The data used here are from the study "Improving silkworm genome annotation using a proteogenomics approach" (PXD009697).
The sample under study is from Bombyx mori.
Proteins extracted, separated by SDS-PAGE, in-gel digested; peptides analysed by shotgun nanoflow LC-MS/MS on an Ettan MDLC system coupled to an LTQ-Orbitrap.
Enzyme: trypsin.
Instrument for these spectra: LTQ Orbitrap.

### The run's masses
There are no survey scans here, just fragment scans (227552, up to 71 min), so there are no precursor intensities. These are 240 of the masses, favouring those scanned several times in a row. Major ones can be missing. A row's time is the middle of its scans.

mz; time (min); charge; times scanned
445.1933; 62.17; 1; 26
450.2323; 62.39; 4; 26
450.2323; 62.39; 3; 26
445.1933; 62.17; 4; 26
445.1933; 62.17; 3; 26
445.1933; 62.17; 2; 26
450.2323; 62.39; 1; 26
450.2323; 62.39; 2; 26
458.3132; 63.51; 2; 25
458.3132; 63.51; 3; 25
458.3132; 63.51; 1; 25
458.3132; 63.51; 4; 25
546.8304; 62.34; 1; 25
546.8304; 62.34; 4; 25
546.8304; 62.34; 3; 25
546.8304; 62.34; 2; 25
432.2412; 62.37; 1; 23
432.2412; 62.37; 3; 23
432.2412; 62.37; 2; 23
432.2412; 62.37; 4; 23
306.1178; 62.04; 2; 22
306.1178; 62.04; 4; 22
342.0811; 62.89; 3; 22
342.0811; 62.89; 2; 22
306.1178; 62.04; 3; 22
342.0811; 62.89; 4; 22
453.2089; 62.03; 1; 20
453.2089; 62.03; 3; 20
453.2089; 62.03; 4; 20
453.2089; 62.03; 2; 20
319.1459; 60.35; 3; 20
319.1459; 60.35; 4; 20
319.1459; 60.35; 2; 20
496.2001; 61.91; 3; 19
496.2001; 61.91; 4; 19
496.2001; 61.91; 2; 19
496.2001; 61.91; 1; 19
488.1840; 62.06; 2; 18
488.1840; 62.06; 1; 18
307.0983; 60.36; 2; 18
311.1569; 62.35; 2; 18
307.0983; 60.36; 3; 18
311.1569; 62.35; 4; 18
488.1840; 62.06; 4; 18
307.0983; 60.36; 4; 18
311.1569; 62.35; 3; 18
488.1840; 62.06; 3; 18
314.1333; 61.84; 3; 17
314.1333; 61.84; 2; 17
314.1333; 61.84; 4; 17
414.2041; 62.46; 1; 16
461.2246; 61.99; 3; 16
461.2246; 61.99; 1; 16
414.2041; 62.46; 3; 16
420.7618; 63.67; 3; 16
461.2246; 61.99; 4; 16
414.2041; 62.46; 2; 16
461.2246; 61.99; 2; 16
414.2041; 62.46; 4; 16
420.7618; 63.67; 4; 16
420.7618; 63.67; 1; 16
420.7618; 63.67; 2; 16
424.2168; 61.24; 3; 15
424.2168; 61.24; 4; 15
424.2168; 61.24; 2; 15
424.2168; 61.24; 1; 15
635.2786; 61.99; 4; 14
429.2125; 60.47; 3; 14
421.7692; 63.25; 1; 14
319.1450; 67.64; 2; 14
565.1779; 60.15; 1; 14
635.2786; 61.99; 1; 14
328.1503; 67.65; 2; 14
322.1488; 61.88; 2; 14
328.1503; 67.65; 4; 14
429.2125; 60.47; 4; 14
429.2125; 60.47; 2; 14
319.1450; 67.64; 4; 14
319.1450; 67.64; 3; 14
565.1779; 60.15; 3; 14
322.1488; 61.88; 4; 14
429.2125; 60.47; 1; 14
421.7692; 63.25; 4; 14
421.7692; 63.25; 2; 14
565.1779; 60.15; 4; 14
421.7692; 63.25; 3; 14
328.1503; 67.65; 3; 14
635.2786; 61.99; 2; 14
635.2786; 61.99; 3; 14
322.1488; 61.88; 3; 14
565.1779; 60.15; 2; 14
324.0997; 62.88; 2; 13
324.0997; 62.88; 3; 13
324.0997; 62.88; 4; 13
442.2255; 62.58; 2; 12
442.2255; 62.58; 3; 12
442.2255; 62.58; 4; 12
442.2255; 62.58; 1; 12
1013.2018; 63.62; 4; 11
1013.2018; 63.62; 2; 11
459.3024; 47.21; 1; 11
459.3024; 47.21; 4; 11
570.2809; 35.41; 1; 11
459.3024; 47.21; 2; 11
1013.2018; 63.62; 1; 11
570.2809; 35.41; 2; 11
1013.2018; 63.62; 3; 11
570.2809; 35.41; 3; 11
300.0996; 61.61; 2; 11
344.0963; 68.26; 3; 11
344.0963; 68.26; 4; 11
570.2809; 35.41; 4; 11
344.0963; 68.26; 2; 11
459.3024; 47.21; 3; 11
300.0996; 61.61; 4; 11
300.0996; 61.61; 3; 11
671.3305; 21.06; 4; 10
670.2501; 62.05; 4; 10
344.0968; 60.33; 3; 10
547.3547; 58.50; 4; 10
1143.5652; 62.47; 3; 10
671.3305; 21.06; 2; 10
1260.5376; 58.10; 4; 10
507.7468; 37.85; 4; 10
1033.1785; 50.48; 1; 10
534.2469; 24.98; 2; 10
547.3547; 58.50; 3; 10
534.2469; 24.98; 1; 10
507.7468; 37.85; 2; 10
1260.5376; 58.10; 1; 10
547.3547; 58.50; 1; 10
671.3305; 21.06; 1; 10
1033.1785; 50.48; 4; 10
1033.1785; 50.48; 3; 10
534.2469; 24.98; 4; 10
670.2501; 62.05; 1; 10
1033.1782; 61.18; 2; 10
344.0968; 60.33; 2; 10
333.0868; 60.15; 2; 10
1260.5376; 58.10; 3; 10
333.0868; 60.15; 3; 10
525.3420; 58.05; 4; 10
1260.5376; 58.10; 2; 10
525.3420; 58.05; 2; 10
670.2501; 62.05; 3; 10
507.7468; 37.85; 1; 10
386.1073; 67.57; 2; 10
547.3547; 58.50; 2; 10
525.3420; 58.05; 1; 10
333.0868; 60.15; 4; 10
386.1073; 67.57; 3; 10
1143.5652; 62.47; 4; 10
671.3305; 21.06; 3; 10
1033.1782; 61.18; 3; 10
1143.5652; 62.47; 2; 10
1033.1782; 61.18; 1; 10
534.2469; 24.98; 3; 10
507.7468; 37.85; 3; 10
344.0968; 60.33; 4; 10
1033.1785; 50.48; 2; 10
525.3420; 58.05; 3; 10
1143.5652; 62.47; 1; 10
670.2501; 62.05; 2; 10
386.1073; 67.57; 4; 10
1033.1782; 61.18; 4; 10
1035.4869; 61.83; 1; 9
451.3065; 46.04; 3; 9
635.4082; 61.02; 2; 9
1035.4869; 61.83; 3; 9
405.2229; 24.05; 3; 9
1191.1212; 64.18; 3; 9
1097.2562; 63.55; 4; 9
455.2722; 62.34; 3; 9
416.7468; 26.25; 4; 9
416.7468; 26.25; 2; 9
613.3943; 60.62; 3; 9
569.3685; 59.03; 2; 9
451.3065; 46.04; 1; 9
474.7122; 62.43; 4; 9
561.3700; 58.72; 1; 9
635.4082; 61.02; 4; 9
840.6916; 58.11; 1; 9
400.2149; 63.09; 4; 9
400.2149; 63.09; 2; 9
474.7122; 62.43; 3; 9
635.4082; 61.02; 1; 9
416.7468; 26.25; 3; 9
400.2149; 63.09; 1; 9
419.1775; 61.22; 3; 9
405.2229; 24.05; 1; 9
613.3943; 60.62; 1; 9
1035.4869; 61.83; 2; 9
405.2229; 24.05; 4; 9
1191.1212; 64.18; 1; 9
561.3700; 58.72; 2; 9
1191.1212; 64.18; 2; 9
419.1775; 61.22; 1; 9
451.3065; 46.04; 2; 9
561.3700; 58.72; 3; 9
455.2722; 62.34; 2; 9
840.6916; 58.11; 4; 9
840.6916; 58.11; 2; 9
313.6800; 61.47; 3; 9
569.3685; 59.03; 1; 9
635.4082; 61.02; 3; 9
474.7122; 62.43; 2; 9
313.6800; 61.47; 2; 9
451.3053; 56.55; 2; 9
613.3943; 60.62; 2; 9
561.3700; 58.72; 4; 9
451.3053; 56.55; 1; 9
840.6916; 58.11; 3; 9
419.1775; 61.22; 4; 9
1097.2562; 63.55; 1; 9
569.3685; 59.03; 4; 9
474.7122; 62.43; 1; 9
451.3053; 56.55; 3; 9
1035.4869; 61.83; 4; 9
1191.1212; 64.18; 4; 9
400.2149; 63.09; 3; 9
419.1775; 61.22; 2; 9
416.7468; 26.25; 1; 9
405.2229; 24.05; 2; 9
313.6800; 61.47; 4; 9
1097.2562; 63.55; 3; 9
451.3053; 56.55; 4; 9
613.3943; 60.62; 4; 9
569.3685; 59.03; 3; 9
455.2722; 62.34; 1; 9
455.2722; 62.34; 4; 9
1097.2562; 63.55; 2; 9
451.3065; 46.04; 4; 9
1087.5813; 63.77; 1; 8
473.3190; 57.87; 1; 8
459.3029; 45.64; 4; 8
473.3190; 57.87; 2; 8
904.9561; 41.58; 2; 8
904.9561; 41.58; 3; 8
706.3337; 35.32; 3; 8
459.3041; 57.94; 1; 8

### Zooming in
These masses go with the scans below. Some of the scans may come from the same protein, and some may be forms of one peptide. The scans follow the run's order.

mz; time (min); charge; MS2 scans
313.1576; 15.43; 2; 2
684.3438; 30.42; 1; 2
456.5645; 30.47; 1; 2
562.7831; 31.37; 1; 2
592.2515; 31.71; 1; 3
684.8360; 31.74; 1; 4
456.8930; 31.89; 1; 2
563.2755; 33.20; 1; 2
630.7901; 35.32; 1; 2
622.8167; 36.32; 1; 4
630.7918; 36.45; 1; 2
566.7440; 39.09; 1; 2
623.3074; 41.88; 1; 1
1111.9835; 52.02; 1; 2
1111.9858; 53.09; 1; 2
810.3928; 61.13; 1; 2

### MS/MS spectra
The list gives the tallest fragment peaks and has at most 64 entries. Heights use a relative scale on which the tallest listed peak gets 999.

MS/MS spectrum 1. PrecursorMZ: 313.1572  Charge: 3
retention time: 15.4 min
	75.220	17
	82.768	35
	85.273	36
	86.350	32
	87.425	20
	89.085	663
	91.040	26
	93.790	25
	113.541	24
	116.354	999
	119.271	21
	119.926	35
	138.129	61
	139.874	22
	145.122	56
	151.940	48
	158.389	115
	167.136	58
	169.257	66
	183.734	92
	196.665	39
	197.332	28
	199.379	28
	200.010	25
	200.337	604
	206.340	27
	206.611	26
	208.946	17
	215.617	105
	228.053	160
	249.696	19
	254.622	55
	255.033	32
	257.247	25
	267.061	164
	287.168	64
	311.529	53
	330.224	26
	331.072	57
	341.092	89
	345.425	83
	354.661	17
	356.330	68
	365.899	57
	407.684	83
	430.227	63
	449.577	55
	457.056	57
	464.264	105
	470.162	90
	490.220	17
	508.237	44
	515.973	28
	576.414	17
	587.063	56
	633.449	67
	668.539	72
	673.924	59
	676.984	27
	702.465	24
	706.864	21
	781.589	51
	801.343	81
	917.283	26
First choice: no confident match

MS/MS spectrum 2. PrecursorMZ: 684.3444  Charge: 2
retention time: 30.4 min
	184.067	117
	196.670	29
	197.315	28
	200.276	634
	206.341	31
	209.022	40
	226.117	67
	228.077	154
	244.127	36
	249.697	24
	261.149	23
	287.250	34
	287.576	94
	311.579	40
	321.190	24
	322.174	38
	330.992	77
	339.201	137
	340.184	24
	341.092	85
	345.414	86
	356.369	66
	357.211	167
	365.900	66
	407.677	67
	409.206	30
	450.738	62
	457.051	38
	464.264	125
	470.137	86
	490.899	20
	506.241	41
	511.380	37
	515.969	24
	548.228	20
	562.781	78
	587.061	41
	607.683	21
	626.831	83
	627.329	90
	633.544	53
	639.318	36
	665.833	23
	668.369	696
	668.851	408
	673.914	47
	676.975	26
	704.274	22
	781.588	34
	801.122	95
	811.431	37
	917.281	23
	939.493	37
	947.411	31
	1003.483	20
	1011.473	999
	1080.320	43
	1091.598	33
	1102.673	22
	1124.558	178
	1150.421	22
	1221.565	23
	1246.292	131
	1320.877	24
First choice: DKLPQEYEAFK - probable, 95%
Source protein: Chemosensory protein 7 (CSP11, Q3LB95)
Marked peaks:
m/z 226.117: b2-H2O
m/z 244.127: b2
m/z 339.201: b3-H2O
m/z 340.184: b3-NH3
m/z 357.211: b3
m/z 506.241: y8^2+
m/z 562.781: y9^2+
m/z 626.831: y10^2+
m/z 627.329: y10^2+ iso1
m/z 639.318: y5-H2O
m/z 1011.473: y8
m/z 1124.558: y9
m/z 1221.565: b10

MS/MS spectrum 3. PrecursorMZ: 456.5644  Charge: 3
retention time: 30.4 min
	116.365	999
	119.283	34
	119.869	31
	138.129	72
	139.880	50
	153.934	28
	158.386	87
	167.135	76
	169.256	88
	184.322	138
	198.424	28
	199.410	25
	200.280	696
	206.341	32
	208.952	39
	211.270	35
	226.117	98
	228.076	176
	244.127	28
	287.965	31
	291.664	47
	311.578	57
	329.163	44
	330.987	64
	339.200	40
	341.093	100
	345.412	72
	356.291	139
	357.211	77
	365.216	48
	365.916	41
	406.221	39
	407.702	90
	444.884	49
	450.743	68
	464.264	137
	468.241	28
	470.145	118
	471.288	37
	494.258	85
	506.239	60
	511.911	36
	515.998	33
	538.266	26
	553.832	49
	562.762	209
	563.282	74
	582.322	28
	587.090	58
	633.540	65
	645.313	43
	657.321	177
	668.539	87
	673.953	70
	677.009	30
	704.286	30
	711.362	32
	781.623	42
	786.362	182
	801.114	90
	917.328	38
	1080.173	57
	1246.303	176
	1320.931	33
Same neutral mass as scan 2, at another charge and at about the same time. The peaks in common include scan 2's b2, b3 and y8^2+.
First choice: DKLPQEYEAFK - confident, 99%
Source protein: Chemosensory protein 7 (CSP11, Q3LB95)
Marked peaks:
m/z 226.117: b2-H2O
m/z 244.127: b2
m/z 291.664: b5^2+
m/z 329.163: y5^2+
m/z 339.200: b3-H2O
m/z 357.211: b3
m/z 365.216: y3
m/z 494.258: y4
m/z 506.239: y8^2+
m/z 582.322: b5
m/z 657.321: y5
m/z 711.362: b6
m/z 786.362: y6

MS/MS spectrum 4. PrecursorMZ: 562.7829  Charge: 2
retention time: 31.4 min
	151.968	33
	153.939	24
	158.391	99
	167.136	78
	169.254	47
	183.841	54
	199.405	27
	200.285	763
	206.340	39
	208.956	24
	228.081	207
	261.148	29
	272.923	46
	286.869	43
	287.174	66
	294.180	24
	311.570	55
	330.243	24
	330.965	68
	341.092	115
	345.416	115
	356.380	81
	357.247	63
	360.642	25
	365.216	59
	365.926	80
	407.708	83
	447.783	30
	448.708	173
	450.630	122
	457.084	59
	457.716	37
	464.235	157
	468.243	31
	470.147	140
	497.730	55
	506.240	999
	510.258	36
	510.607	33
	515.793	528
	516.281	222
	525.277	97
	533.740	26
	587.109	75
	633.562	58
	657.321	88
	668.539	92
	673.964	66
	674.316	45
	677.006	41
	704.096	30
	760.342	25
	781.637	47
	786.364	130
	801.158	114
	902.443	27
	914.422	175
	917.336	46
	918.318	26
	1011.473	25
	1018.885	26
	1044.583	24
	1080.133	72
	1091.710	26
Compared with scan 3, this peptide measures about 243.12 Da lighter. The peaks in common include scan 3's y3, y5, y6 and y8^2+. Shifted by that mass: scan 3's b6 to 468.243 (b4 here).
First choice: LPQEYEAFK - confident, 99%
Source protein: Chemosensory protein 7 (CSP11, Q3LB95)
Marked peaks:
m/z 294.180: y2
m/z 365.216: y3
m/z 448.708: y7-H2O^2+
m/z 457.716: y7^2+
m/z 468.243: b4
m/z 497.730: y8-NH3^2+
m/z 506.240: y8^2+
m/z 657.321: y5
m/z 760.342: b6
m/z 786.364: y6
m/z 914.422: y7
m/z 1011.473: y8

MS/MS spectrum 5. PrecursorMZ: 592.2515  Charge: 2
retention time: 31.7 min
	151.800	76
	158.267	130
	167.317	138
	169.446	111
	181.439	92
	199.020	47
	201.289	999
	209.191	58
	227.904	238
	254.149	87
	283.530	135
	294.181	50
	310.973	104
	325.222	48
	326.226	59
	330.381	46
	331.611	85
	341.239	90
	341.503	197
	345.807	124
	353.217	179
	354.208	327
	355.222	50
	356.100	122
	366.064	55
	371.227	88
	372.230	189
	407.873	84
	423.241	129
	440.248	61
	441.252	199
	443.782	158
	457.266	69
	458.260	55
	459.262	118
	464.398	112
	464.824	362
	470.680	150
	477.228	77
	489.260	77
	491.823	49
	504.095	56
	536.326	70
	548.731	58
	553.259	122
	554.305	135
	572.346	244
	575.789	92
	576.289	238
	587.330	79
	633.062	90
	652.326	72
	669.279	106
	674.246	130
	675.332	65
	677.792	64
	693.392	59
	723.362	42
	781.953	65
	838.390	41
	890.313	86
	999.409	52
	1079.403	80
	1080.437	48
First choice: SPC[+58.0055]DAVSGDFK - probable, 90%
Source protein: Chemosensory protein 7 (CSP11, Q3LB95)
Marked peaks:
m/z 294.181: y2
m/z 548.731: y10^2+
m/z 553.259: y5
m/z 652.326: y6
m/z 723.362: y7
m/z 838.390: y8
m/z 890.313: b9
m/z 999.409: y9

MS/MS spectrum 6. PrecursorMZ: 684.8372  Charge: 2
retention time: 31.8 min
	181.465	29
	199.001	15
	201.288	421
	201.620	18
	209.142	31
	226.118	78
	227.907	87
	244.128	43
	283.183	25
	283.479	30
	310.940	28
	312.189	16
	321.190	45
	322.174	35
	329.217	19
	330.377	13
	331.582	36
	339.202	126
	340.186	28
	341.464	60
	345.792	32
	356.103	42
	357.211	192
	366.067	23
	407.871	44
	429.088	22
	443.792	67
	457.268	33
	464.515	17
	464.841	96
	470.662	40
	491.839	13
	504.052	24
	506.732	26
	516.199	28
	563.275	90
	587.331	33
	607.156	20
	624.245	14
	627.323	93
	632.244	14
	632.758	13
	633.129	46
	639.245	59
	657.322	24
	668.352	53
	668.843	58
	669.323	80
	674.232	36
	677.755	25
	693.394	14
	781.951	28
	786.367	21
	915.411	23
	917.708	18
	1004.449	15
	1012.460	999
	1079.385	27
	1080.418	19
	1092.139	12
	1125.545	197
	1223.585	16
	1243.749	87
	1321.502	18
Relative to scan 2, this peptide measures about 0.99 Da heavier. Shared peaks include scan 2's b2 and b3. Moved by the same mass, divided by the ion's charge: scan 2's y8 to 1012.460, y8^2+ to 506.732, y9 to 1125.545, y9^2+ to 563.275, y10^2+ to 627.323.
First choice: DKLPQ(deam)EYEAFK - confident, 99%
Source protein: Chemosensory protein 7 (CSP11, Q3LB95)
Marked peaks:
m/z 226.118: b2-H2O
m/z 244.128: b2
m/z 329.217: a3
m/z 339.202: b3-H2O
m/z 340.186: b3-NH3
m/z 357.211: b3
m/z 506.732: y8^2+
m/z 563.275: y9^2+
m/z 627.323: y10^2+
m/z 657.322: y5
m/z 786.367: y6
m/z 915.411: y7
m/z 1004.449: b8
m/z 1012.460: y8
m/z 1125.545: y9

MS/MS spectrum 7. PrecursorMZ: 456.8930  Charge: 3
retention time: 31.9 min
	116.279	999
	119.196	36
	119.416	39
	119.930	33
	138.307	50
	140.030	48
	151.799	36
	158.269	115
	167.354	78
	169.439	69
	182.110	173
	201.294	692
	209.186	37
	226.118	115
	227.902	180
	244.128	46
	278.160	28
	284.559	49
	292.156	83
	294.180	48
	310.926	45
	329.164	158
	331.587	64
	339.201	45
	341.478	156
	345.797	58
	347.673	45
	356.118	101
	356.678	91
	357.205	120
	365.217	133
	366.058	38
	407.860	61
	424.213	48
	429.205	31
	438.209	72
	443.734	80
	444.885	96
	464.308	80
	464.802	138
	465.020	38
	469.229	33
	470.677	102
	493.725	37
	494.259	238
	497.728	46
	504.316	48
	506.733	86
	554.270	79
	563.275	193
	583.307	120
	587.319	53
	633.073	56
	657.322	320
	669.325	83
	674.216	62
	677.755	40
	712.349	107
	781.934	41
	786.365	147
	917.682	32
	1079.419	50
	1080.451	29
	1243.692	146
The same neutral mass as scan 6, at another charge and at about the same time. Shared peaks include that scan's b2, y5, y6, y8^2+ and y9^2+.
First choice: DKLPQ(deam)EYEAFK - probable, 95%
Source protein: Chemosensory protein 7 (CSP11, Q3LB95)
Marked peaks:
m/z 226.118: b2-H2O
m/z 244.128: b2
m/z 292.156: b5^2+
m/z 294.180: y2
m/z 329.164: y5^2+
m/z 339.201: b3-H2O
m/z 347.673: b6-H2O^2+
m/z 356.678: b6^2+
m/z 365.217: y3
m/z 429.205: b7-H2O^2+
m/z 438.209: b7^2+
m/z 469.229: internal LPQ(deam)E
m/z 493.725: b8-H2O^2+
m/z 494.259: y4
m/z 497.728: y8-H2O^2+
m/z 506.733: y8^2+
m/z 554.270: y9-H2O^2+
m/z 563.275: y9^2+
m/z 583.307: b5
m/z 657.322: y5
m/z 712.349: b6
m/z 786.365: y6

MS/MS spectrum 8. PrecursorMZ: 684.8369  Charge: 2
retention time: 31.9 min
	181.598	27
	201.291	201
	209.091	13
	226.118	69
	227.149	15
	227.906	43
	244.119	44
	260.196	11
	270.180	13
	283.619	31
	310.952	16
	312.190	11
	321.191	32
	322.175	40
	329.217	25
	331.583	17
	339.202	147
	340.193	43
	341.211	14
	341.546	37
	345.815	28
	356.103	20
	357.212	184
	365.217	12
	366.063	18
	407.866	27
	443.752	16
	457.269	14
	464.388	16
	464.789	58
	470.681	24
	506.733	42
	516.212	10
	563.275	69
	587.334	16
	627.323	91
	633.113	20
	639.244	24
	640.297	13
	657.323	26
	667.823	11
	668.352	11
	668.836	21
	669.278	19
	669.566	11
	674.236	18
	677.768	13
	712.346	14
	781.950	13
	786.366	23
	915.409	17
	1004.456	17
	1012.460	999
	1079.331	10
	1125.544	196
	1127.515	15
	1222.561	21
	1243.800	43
Same precursor as scan 6 and at about the same time. The peaks in common include that scan's y5, y6, y7, y8, y8^2+, y9, y9^2+ and y10^2+.
First choice: DKLPQ(deam)EYEAFK - confident, 99%
Source protein: Chemosensory protein 7 (CSP11, Q3LB95)
Marked peaks:
m/z 226.118: b2-H2O
m/z 329.217: a3
m/z 339.202: b3-H2O
m/z 357.212: b3
m/z 365.217: y3
m/z 506.733: y8^2+
m/z 563.275: y9^2+
m/z 627.323: y10^2+
m/z 640.297: y5-NH3
m/z 657.323: y5
m/z 712.346: b6
m/z 786.366: y6
m/z 915.409: y7
m/z 1004.456: b8
m/z 1012.460: y8
m/z 1125.544: y9
m/z 1222.561: b10

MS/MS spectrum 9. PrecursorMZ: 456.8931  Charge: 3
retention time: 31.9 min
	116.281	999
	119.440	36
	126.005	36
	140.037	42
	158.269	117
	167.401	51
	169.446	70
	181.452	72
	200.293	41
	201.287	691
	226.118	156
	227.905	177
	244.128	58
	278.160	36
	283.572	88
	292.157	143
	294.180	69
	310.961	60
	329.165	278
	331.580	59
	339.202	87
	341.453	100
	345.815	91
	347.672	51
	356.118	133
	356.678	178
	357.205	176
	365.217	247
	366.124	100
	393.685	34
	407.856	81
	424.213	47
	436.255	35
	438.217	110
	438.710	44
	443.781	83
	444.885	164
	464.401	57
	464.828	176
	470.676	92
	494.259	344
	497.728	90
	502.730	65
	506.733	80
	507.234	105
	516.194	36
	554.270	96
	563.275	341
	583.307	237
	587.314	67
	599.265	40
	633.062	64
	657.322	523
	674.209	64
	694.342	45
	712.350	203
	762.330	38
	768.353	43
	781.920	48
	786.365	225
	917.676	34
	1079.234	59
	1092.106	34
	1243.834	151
Same precursor as scan 7 and at about the same time. Recurring here: that scan's y2, y3, y4, y5, y5^2+, y6, y8^2+ and y9^2+.
First choice: DKLPQ(deam)EYEAFK - confident, 98%
Source protein: Chemosensory protein 7 (CSP11, Q3LB95)
Marked peaks:
m/z 226.118: b2-H2O
m/z 244.128: b2
m/z 292.157: b5^2+
m/z 294.180: y2
m/z 329.165: y5^2+
m/z 339.202: b3-H2O
m/z 347.672: b6-H2O^2+
m/z 356.678: b6^2+
m/z 365.217: y3
m/z 393.685: y6^2+
m/z 436.255: b4-H2O
m/z 494.259: y4
m/z 497.728: y8-H2O^2+
m/z 502.730: b8^2+
m/z 506.733: y8^2+
m/z 554.270: y9-H2O^2+
m/z 563.275: y9^2+
m/z 583.307: b5
m/z 657.322: y5
m/z 694.342: b6-H2O
m/z 712.350: b6
m/z 768.353: y6-H2O
m/z 786.365: y6

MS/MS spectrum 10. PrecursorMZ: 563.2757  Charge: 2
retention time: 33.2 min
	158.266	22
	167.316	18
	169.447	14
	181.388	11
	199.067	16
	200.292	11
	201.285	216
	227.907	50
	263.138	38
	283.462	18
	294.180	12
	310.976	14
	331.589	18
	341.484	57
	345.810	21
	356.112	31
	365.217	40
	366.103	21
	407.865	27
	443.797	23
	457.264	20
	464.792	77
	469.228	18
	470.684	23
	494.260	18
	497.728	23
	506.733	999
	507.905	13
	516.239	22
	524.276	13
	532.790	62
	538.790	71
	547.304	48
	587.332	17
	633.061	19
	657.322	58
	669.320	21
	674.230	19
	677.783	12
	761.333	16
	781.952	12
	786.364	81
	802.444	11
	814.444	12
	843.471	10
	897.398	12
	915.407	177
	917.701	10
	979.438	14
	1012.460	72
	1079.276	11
Relative to scan 4, the neutral mass is about 0.99 Da heavier. The peaks in common include that scan's y2, y3, y5 and y6. Shifted by that mass, divided by the ion's charge: that scan's b4 to 469.228, b6 to 761.333, y7 to 915.407, y8 to 1012.460, y8^2+ to 506.733.
First choice: LPQ(deam)EYEAFK - confident, 99%
Source protein: Chemosensory protein 7 (CSP11, Q3LB95)
Marked peaks:
m/z 294.180: y2
m/z 365.217: y3
m/z 469.228: b4
m/z 494.260: y4
m/z 497.728: y8-H2O^2+
m/z 506.733: y8^2+
m/z 657.322: y5
m/z 761.333: b6
m/z 786.364: y6
m/z 897.398: y7-H2O
m/z 915.407: y7
m/z 979.438: b8
m/z 1012.460: y8

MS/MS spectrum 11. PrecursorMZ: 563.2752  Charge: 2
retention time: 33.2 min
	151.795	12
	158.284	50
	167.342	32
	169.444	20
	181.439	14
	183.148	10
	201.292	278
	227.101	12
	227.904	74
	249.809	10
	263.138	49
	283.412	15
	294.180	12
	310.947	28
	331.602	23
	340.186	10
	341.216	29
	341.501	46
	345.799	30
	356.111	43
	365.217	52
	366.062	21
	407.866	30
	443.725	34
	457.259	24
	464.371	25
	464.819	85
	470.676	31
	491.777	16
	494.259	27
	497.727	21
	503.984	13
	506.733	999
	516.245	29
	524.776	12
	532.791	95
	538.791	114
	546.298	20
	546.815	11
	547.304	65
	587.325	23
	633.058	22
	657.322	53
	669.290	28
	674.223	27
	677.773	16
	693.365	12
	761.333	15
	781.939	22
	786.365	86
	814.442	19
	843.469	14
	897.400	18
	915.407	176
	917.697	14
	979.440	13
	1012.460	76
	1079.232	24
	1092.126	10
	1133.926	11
Same precursor as scan 10 and at about the same time. Shared peaks include that scan's y2, y3, y4, y5, y6, y7, y8 and y8^2+.
First choice: LPQ(deam)EYEAFK - confident, 99%
Source protein: Chemosensory protein 7 (CSP11, Q3LB95)
Marked peaks:
m/z 183.148: a2
m/z 227.101: internal PQ(deam)
m/z 294.180: y2
m/z 340.186: b3
m/z 365.217: y3
m/z 494.259: y4
m/z 497.727: y8-H2O^2+
m/z 506.733: y8^2+
m/z 657.322: y5
m/z 761.333: b6
m/z 786.365: y6
m/z 897.400: y7-H2O
m/z 915.407: y7
m/z 979.440: b8
m/z 1012.460: y8

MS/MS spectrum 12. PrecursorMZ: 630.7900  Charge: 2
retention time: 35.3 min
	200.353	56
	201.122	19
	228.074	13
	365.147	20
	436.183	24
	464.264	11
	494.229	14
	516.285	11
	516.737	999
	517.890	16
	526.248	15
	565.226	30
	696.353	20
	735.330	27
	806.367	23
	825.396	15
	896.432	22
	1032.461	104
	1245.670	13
First choice: DIPEAVAEAC[+58.0055]GK - probable, 90%
Source protein: Chemosensory protein 7 (CSP11, Q3LB95)
Marked peaks:
m/z 201.122: a2
m/z 365.147: y3
m/z 436.183: y4
m/z 516.737: y10^2+
m/z 526.248: b5
m/z 565.226: y5
m/z 696.353: b7
m/z 735.330: y7
m/z 806.367: y8
m/z 825.396: b8
m/z 896.432: b9
m/z 1032.461: y10

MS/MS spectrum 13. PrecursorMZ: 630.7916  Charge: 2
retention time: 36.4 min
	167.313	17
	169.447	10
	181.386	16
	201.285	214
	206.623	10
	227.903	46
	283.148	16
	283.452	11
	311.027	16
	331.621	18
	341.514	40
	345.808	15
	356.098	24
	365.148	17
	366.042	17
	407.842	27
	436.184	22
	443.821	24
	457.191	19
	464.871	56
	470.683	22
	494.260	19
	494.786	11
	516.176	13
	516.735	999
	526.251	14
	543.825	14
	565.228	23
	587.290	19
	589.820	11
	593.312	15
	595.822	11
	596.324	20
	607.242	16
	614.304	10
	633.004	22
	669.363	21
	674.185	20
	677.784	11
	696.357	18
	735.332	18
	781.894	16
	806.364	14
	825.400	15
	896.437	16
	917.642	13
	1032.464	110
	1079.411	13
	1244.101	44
Same precursor as scan 12. The peaks in common include that scan's b9, y3, y4, y5, y7, y8, y10 and y10^2+.
First choice: DIPEAVAEAC[+58.0055]GK - probable, 90%
Source protein: Chemosensory protein 7 (CSP11, Q3LB95)
Marked peaks:
m/z 365.148: y3
m/z 436.184: y4
m/z 516.735: y10^2+
m/z 526.251: b5
m/z 565.228: y5
m/z 696.357: b7
m/z 735.332: y7
m/z 806.364: y8
m/z 825.400: b8
m/z 896.437: b9
m/z 1032.464: y10

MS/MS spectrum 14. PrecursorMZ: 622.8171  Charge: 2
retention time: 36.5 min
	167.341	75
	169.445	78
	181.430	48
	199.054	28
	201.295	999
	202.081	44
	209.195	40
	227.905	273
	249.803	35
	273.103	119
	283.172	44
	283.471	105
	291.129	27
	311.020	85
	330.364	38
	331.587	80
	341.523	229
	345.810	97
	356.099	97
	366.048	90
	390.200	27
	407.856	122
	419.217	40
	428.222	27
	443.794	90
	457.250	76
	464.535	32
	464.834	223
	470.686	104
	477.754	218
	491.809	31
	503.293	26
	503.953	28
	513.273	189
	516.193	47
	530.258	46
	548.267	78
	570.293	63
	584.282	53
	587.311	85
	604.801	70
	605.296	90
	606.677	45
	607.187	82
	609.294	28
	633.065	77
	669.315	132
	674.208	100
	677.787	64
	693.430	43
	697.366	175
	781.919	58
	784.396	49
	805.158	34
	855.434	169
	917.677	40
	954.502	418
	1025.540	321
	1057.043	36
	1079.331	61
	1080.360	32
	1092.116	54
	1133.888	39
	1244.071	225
First choice: HFDALLSAVANS - confident, 99%
Source protein: Chemosensory protein 7 (CSP11, Q3LB95)
Marked peaks:
m/z 202.081: y2-H2O
m/z 291.129: y3
m/z 390.200: y4
m/z 419.217: b8-H2O^2+
m/z 428.222: b8^2+
m/z 477.754: b9^2+
m/z 513.273: b10^2+
m/z 530.258: y6-H2O
m/z 548.267: y6
m/z 570.293: b11^2+
m/z 584.282: b5
m/z 697.366: b6
m/z 784.396: b7
m/z 855.434: b8
m/z 954.502: b9
m/z 1025.540: b10

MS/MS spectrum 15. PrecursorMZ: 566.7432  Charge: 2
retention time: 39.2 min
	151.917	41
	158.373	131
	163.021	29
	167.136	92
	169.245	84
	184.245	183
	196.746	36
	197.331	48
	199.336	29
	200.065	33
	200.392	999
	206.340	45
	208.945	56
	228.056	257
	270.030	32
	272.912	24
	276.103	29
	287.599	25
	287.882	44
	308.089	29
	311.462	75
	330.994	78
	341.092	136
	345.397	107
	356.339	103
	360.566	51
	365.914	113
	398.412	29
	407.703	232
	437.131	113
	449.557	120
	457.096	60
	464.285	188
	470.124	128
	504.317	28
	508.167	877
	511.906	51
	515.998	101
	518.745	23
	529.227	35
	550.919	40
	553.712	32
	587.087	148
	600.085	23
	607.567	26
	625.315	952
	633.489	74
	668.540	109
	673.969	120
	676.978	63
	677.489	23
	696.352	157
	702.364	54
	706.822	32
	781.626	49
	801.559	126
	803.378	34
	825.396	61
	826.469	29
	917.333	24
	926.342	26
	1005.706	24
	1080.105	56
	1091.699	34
First choice: unidentified

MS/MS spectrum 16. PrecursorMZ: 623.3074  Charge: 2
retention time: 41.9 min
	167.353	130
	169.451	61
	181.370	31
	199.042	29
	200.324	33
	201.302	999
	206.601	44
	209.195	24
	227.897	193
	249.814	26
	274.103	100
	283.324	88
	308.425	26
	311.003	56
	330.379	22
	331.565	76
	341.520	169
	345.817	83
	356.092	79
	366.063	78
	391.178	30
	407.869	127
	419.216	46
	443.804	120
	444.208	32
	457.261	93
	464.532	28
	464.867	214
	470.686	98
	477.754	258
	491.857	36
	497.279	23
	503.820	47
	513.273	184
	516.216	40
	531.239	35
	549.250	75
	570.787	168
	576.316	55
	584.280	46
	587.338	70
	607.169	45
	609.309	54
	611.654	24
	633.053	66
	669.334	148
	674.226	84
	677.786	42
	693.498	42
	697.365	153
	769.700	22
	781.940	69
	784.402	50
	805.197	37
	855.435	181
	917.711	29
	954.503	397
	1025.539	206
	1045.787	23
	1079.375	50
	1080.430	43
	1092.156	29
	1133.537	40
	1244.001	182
Compared with scan 14, the neutral mass is about 0.98 Da heavier. Recurring here: scan 14's b5, b6, b7, b8, b9, b9^2+, b10 and b10^2+. Moved by the same mass, divided by the ion's charge: scan 14's b11^2+ to 570.787, y4 to 391.178, y6 to 549.250.
First choice: HFDALLSAVAN(deam)S - confident, 99%
Source protein: Chemosensory protein 7 (CSP11, Q3LB95)
Marked peaks:
m/z 274.103: y3-H2O
m/z 391.178: y4
m/z 419.216: b8-H2O^2+
m/z 444.208: y5-H2O
m/z 477.754: b9^2+
m/z 513.273: b10^2+
m/z 531.239: y6-H2O
m/z 549.250: y6
m/z 570.787: b11^2+
m/z 584.280: b5
m/z 697.365: b6
m/z 784.402: b7
m/z 855.435: b8
m/z 954.503: b9
m/z 1025.539: b10

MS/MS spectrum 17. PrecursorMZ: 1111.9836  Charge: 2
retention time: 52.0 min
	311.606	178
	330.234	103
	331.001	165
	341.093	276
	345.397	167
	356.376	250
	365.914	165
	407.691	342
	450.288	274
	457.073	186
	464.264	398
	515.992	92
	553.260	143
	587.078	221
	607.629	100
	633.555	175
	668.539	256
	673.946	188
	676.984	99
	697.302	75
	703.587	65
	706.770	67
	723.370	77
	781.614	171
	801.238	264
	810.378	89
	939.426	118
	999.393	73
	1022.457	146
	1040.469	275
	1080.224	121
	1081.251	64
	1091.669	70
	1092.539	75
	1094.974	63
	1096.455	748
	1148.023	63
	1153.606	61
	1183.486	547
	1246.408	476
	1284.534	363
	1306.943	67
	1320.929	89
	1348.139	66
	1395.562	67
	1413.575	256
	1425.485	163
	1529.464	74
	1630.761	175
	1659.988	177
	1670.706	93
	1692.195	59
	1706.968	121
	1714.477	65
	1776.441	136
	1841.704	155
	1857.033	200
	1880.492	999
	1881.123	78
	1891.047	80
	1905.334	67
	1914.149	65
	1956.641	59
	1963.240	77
Compared with scan 5, this peptide measures about 1039.46 Da heavier. Recurring here: that scan's y5, y7 and y9.
First choice: AFIGC[+58.0055]FLETSPC[+58.0055]DAVSGDFK - probable, 90%
Source protein: Chemosensory protein 7 (CSP11, Q3LB95)
Marked peaks:
m/z 553.260: y5
m/z 697.302: b6
m/z 723.370: y7
m/z 810.378: b7
m/z 939.426: b8
m/z 999.393: y9
m/z 1022.457: b9-H2O
m/z 1040.469: b9
m/z 1096.455: y10
m/z 1183.486: y11
m/z 1284.534: y12
m/z 1395.562: y13-H2O
m/z 1413.575: y13
m/z 1670.706: b15

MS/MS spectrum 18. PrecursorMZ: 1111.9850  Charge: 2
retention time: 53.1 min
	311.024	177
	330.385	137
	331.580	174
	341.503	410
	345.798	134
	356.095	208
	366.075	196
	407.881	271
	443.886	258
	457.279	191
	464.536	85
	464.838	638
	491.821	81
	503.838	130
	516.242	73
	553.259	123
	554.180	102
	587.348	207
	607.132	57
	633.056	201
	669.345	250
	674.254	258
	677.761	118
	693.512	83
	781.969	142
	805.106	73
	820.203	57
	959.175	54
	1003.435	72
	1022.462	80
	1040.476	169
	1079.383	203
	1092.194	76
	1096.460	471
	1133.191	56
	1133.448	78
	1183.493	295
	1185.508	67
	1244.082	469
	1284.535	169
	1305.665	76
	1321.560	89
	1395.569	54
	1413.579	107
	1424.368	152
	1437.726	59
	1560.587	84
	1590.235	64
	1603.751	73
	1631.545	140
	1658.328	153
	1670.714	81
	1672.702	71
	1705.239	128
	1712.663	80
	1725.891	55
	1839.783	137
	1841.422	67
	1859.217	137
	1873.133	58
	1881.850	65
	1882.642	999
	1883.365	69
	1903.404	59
The same precursor as scan 17. Shared peaks include that scan's b9, b15, y5, y10, y11, y12 and y13.
First choice: AFIGC[+58.0055]FLETSPC[+58.0055]DAVSGDFK - probable, 90%
Source protein: Chemosensory protein 7 (CSP11, Q3LB95)
Marked peaks:
m/z 553.259: y5
m/z 1022.462: b9-H2O
m/z 1040.476: b9
m/z 1096.460: y10
m/z 1183.493: y11
m/z 1284.535: y12
m/z 1395.569: y13-H2O
m/z 1413.579: y13
m/z 1670.714: b15

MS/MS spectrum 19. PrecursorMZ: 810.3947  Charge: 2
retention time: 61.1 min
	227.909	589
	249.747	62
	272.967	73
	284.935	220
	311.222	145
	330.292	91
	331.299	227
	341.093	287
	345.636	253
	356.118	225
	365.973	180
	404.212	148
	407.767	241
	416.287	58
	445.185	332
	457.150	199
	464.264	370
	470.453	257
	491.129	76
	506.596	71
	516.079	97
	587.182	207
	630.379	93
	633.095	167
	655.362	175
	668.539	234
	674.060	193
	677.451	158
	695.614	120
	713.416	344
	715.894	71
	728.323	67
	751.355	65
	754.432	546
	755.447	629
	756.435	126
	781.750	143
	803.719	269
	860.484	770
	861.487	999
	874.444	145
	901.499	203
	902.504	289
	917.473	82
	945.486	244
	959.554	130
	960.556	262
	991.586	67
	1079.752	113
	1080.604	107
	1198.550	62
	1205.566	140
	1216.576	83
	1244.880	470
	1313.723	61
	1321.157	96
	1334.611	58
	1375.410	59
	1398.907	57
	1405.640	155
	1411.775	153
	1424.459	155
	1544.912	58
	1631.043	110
First choice: TIAEC[+58.0055]VADELIN[+0.9840]AAK - likely, 80%
Source protein: Ribosomal protein S5 (RpS5, Q5UAN9), if the peptide is right
Marked peaks:
m/z 404.212: y4
m/z 630.379: y6
m/z 728.323: b7-H2O
m/z 751.355: y14-NH3^2+
m/z 874.444: y8
m/z 945.486: y9
m/z 1198.550: b11-H2O
m/z 1205.566: y11
m/z 1216.576: b11
m/z 1334.611: y12
m/z 1405.640: y13

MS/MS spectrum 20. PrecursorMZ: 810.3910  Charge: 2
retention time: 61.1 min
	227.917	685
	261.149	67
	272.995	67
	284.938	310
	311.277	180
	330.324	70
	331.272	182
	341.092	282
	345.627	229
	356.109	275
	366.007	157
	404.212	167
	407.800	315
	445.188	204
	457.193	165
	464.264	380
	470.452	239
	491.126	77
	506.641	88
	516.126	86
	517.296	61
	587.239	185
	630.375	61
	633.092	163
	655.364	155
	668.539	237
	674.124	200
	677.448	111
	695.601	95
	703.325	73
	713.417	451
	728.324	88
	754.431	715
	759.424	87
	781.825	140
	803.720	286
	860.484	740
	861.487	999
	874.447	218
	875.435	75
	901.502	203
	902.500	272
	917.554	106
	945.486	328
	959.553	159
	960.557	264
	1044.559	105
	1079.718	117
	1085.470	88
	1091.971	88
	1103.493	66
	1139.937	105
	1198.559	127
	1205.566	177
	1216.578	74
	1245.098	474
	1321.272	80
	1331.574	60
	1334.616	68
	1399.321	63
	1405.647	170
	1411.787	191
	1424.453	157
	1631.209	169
First choice: TIAEC[+58.0055]VADELIN[+0.9840]AAK - likely, 80%
Source protein: Ribosomal protein S5 (RpS5, Q5UAN9), if the peptide is right
Marked peaks:
m/z 404.212: y4
m/z 517.296: y5
m/z 630.375: y6
m/z 703.325: y13^2+
m/z 728.324: b7-H2O
m/z 759.424: y7
m/z 874.447: y8
m/z 945.486: y9
m/z 1044.559: y10
m/z 1085.470: b10-H2O
m/z 1103.493: b10
m/z 1198.559: b11-H2O
m/z 1205.566: y11
m/z 1216.578: b11
m/z 1334.616: y12
m/z 1405.647: y13

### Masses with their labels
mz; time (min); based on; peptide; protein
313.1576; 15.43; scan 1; no label; -
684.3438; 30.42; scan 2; DKLPQEYEAFK; CSP11
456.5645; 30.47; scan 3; DKLPQEYEAFK; CSP11
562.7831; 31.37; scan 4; LPQEYEAFK; CSP11
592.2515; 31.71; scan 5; SPC[+58.0055]DAVSGDFK; CSP11
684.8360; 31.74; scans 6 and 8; DKLPQ(deam)EYEAFK; CSP11
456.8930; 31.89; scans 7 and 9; DKLPQ(deam)EYEAFK; CSP11
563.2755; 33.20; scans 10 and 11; LPQ(deam)EYEAFK; CSP11
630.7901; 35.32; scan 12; DIPEAVAEAC[+58.0055]GK; CSP11
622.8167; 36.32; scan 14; HFDALLSAVANS; CSP11
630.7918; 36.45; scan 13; DIPEAVAEAC[+58.0055]GK; CSP11
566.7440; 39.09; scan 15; no label; -
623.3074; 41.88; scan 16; HFDALLSAVAN(deam)S; CSP11
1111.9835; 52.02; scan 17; AFIGC[+58.0055]FLETSPC[+58.0055]DAVSGDFK; CSP11
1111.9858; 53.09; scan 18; AFIGC[+58.0055]FLETSPC[+58.0055]DAVSGDFK; CSP11
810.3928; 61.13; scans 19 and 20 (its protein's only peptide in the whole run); TIAEC[+58.0055]VADELIN[+0.9840]AAK (uncertain); RpS5, if the peptide is right (rests on one peptide)

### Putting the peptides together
- Scans 2, 3, 4, 5, 6, 7, 8, 9, 10, 11, 12, 13, 14, 16, 17 and 18: 6 peptides of Chemosensory protein 7 (CSP11, Q3LB95). These scans cover residues 42-61, 63-74, 92-102 and 111-122 of its 122 residues.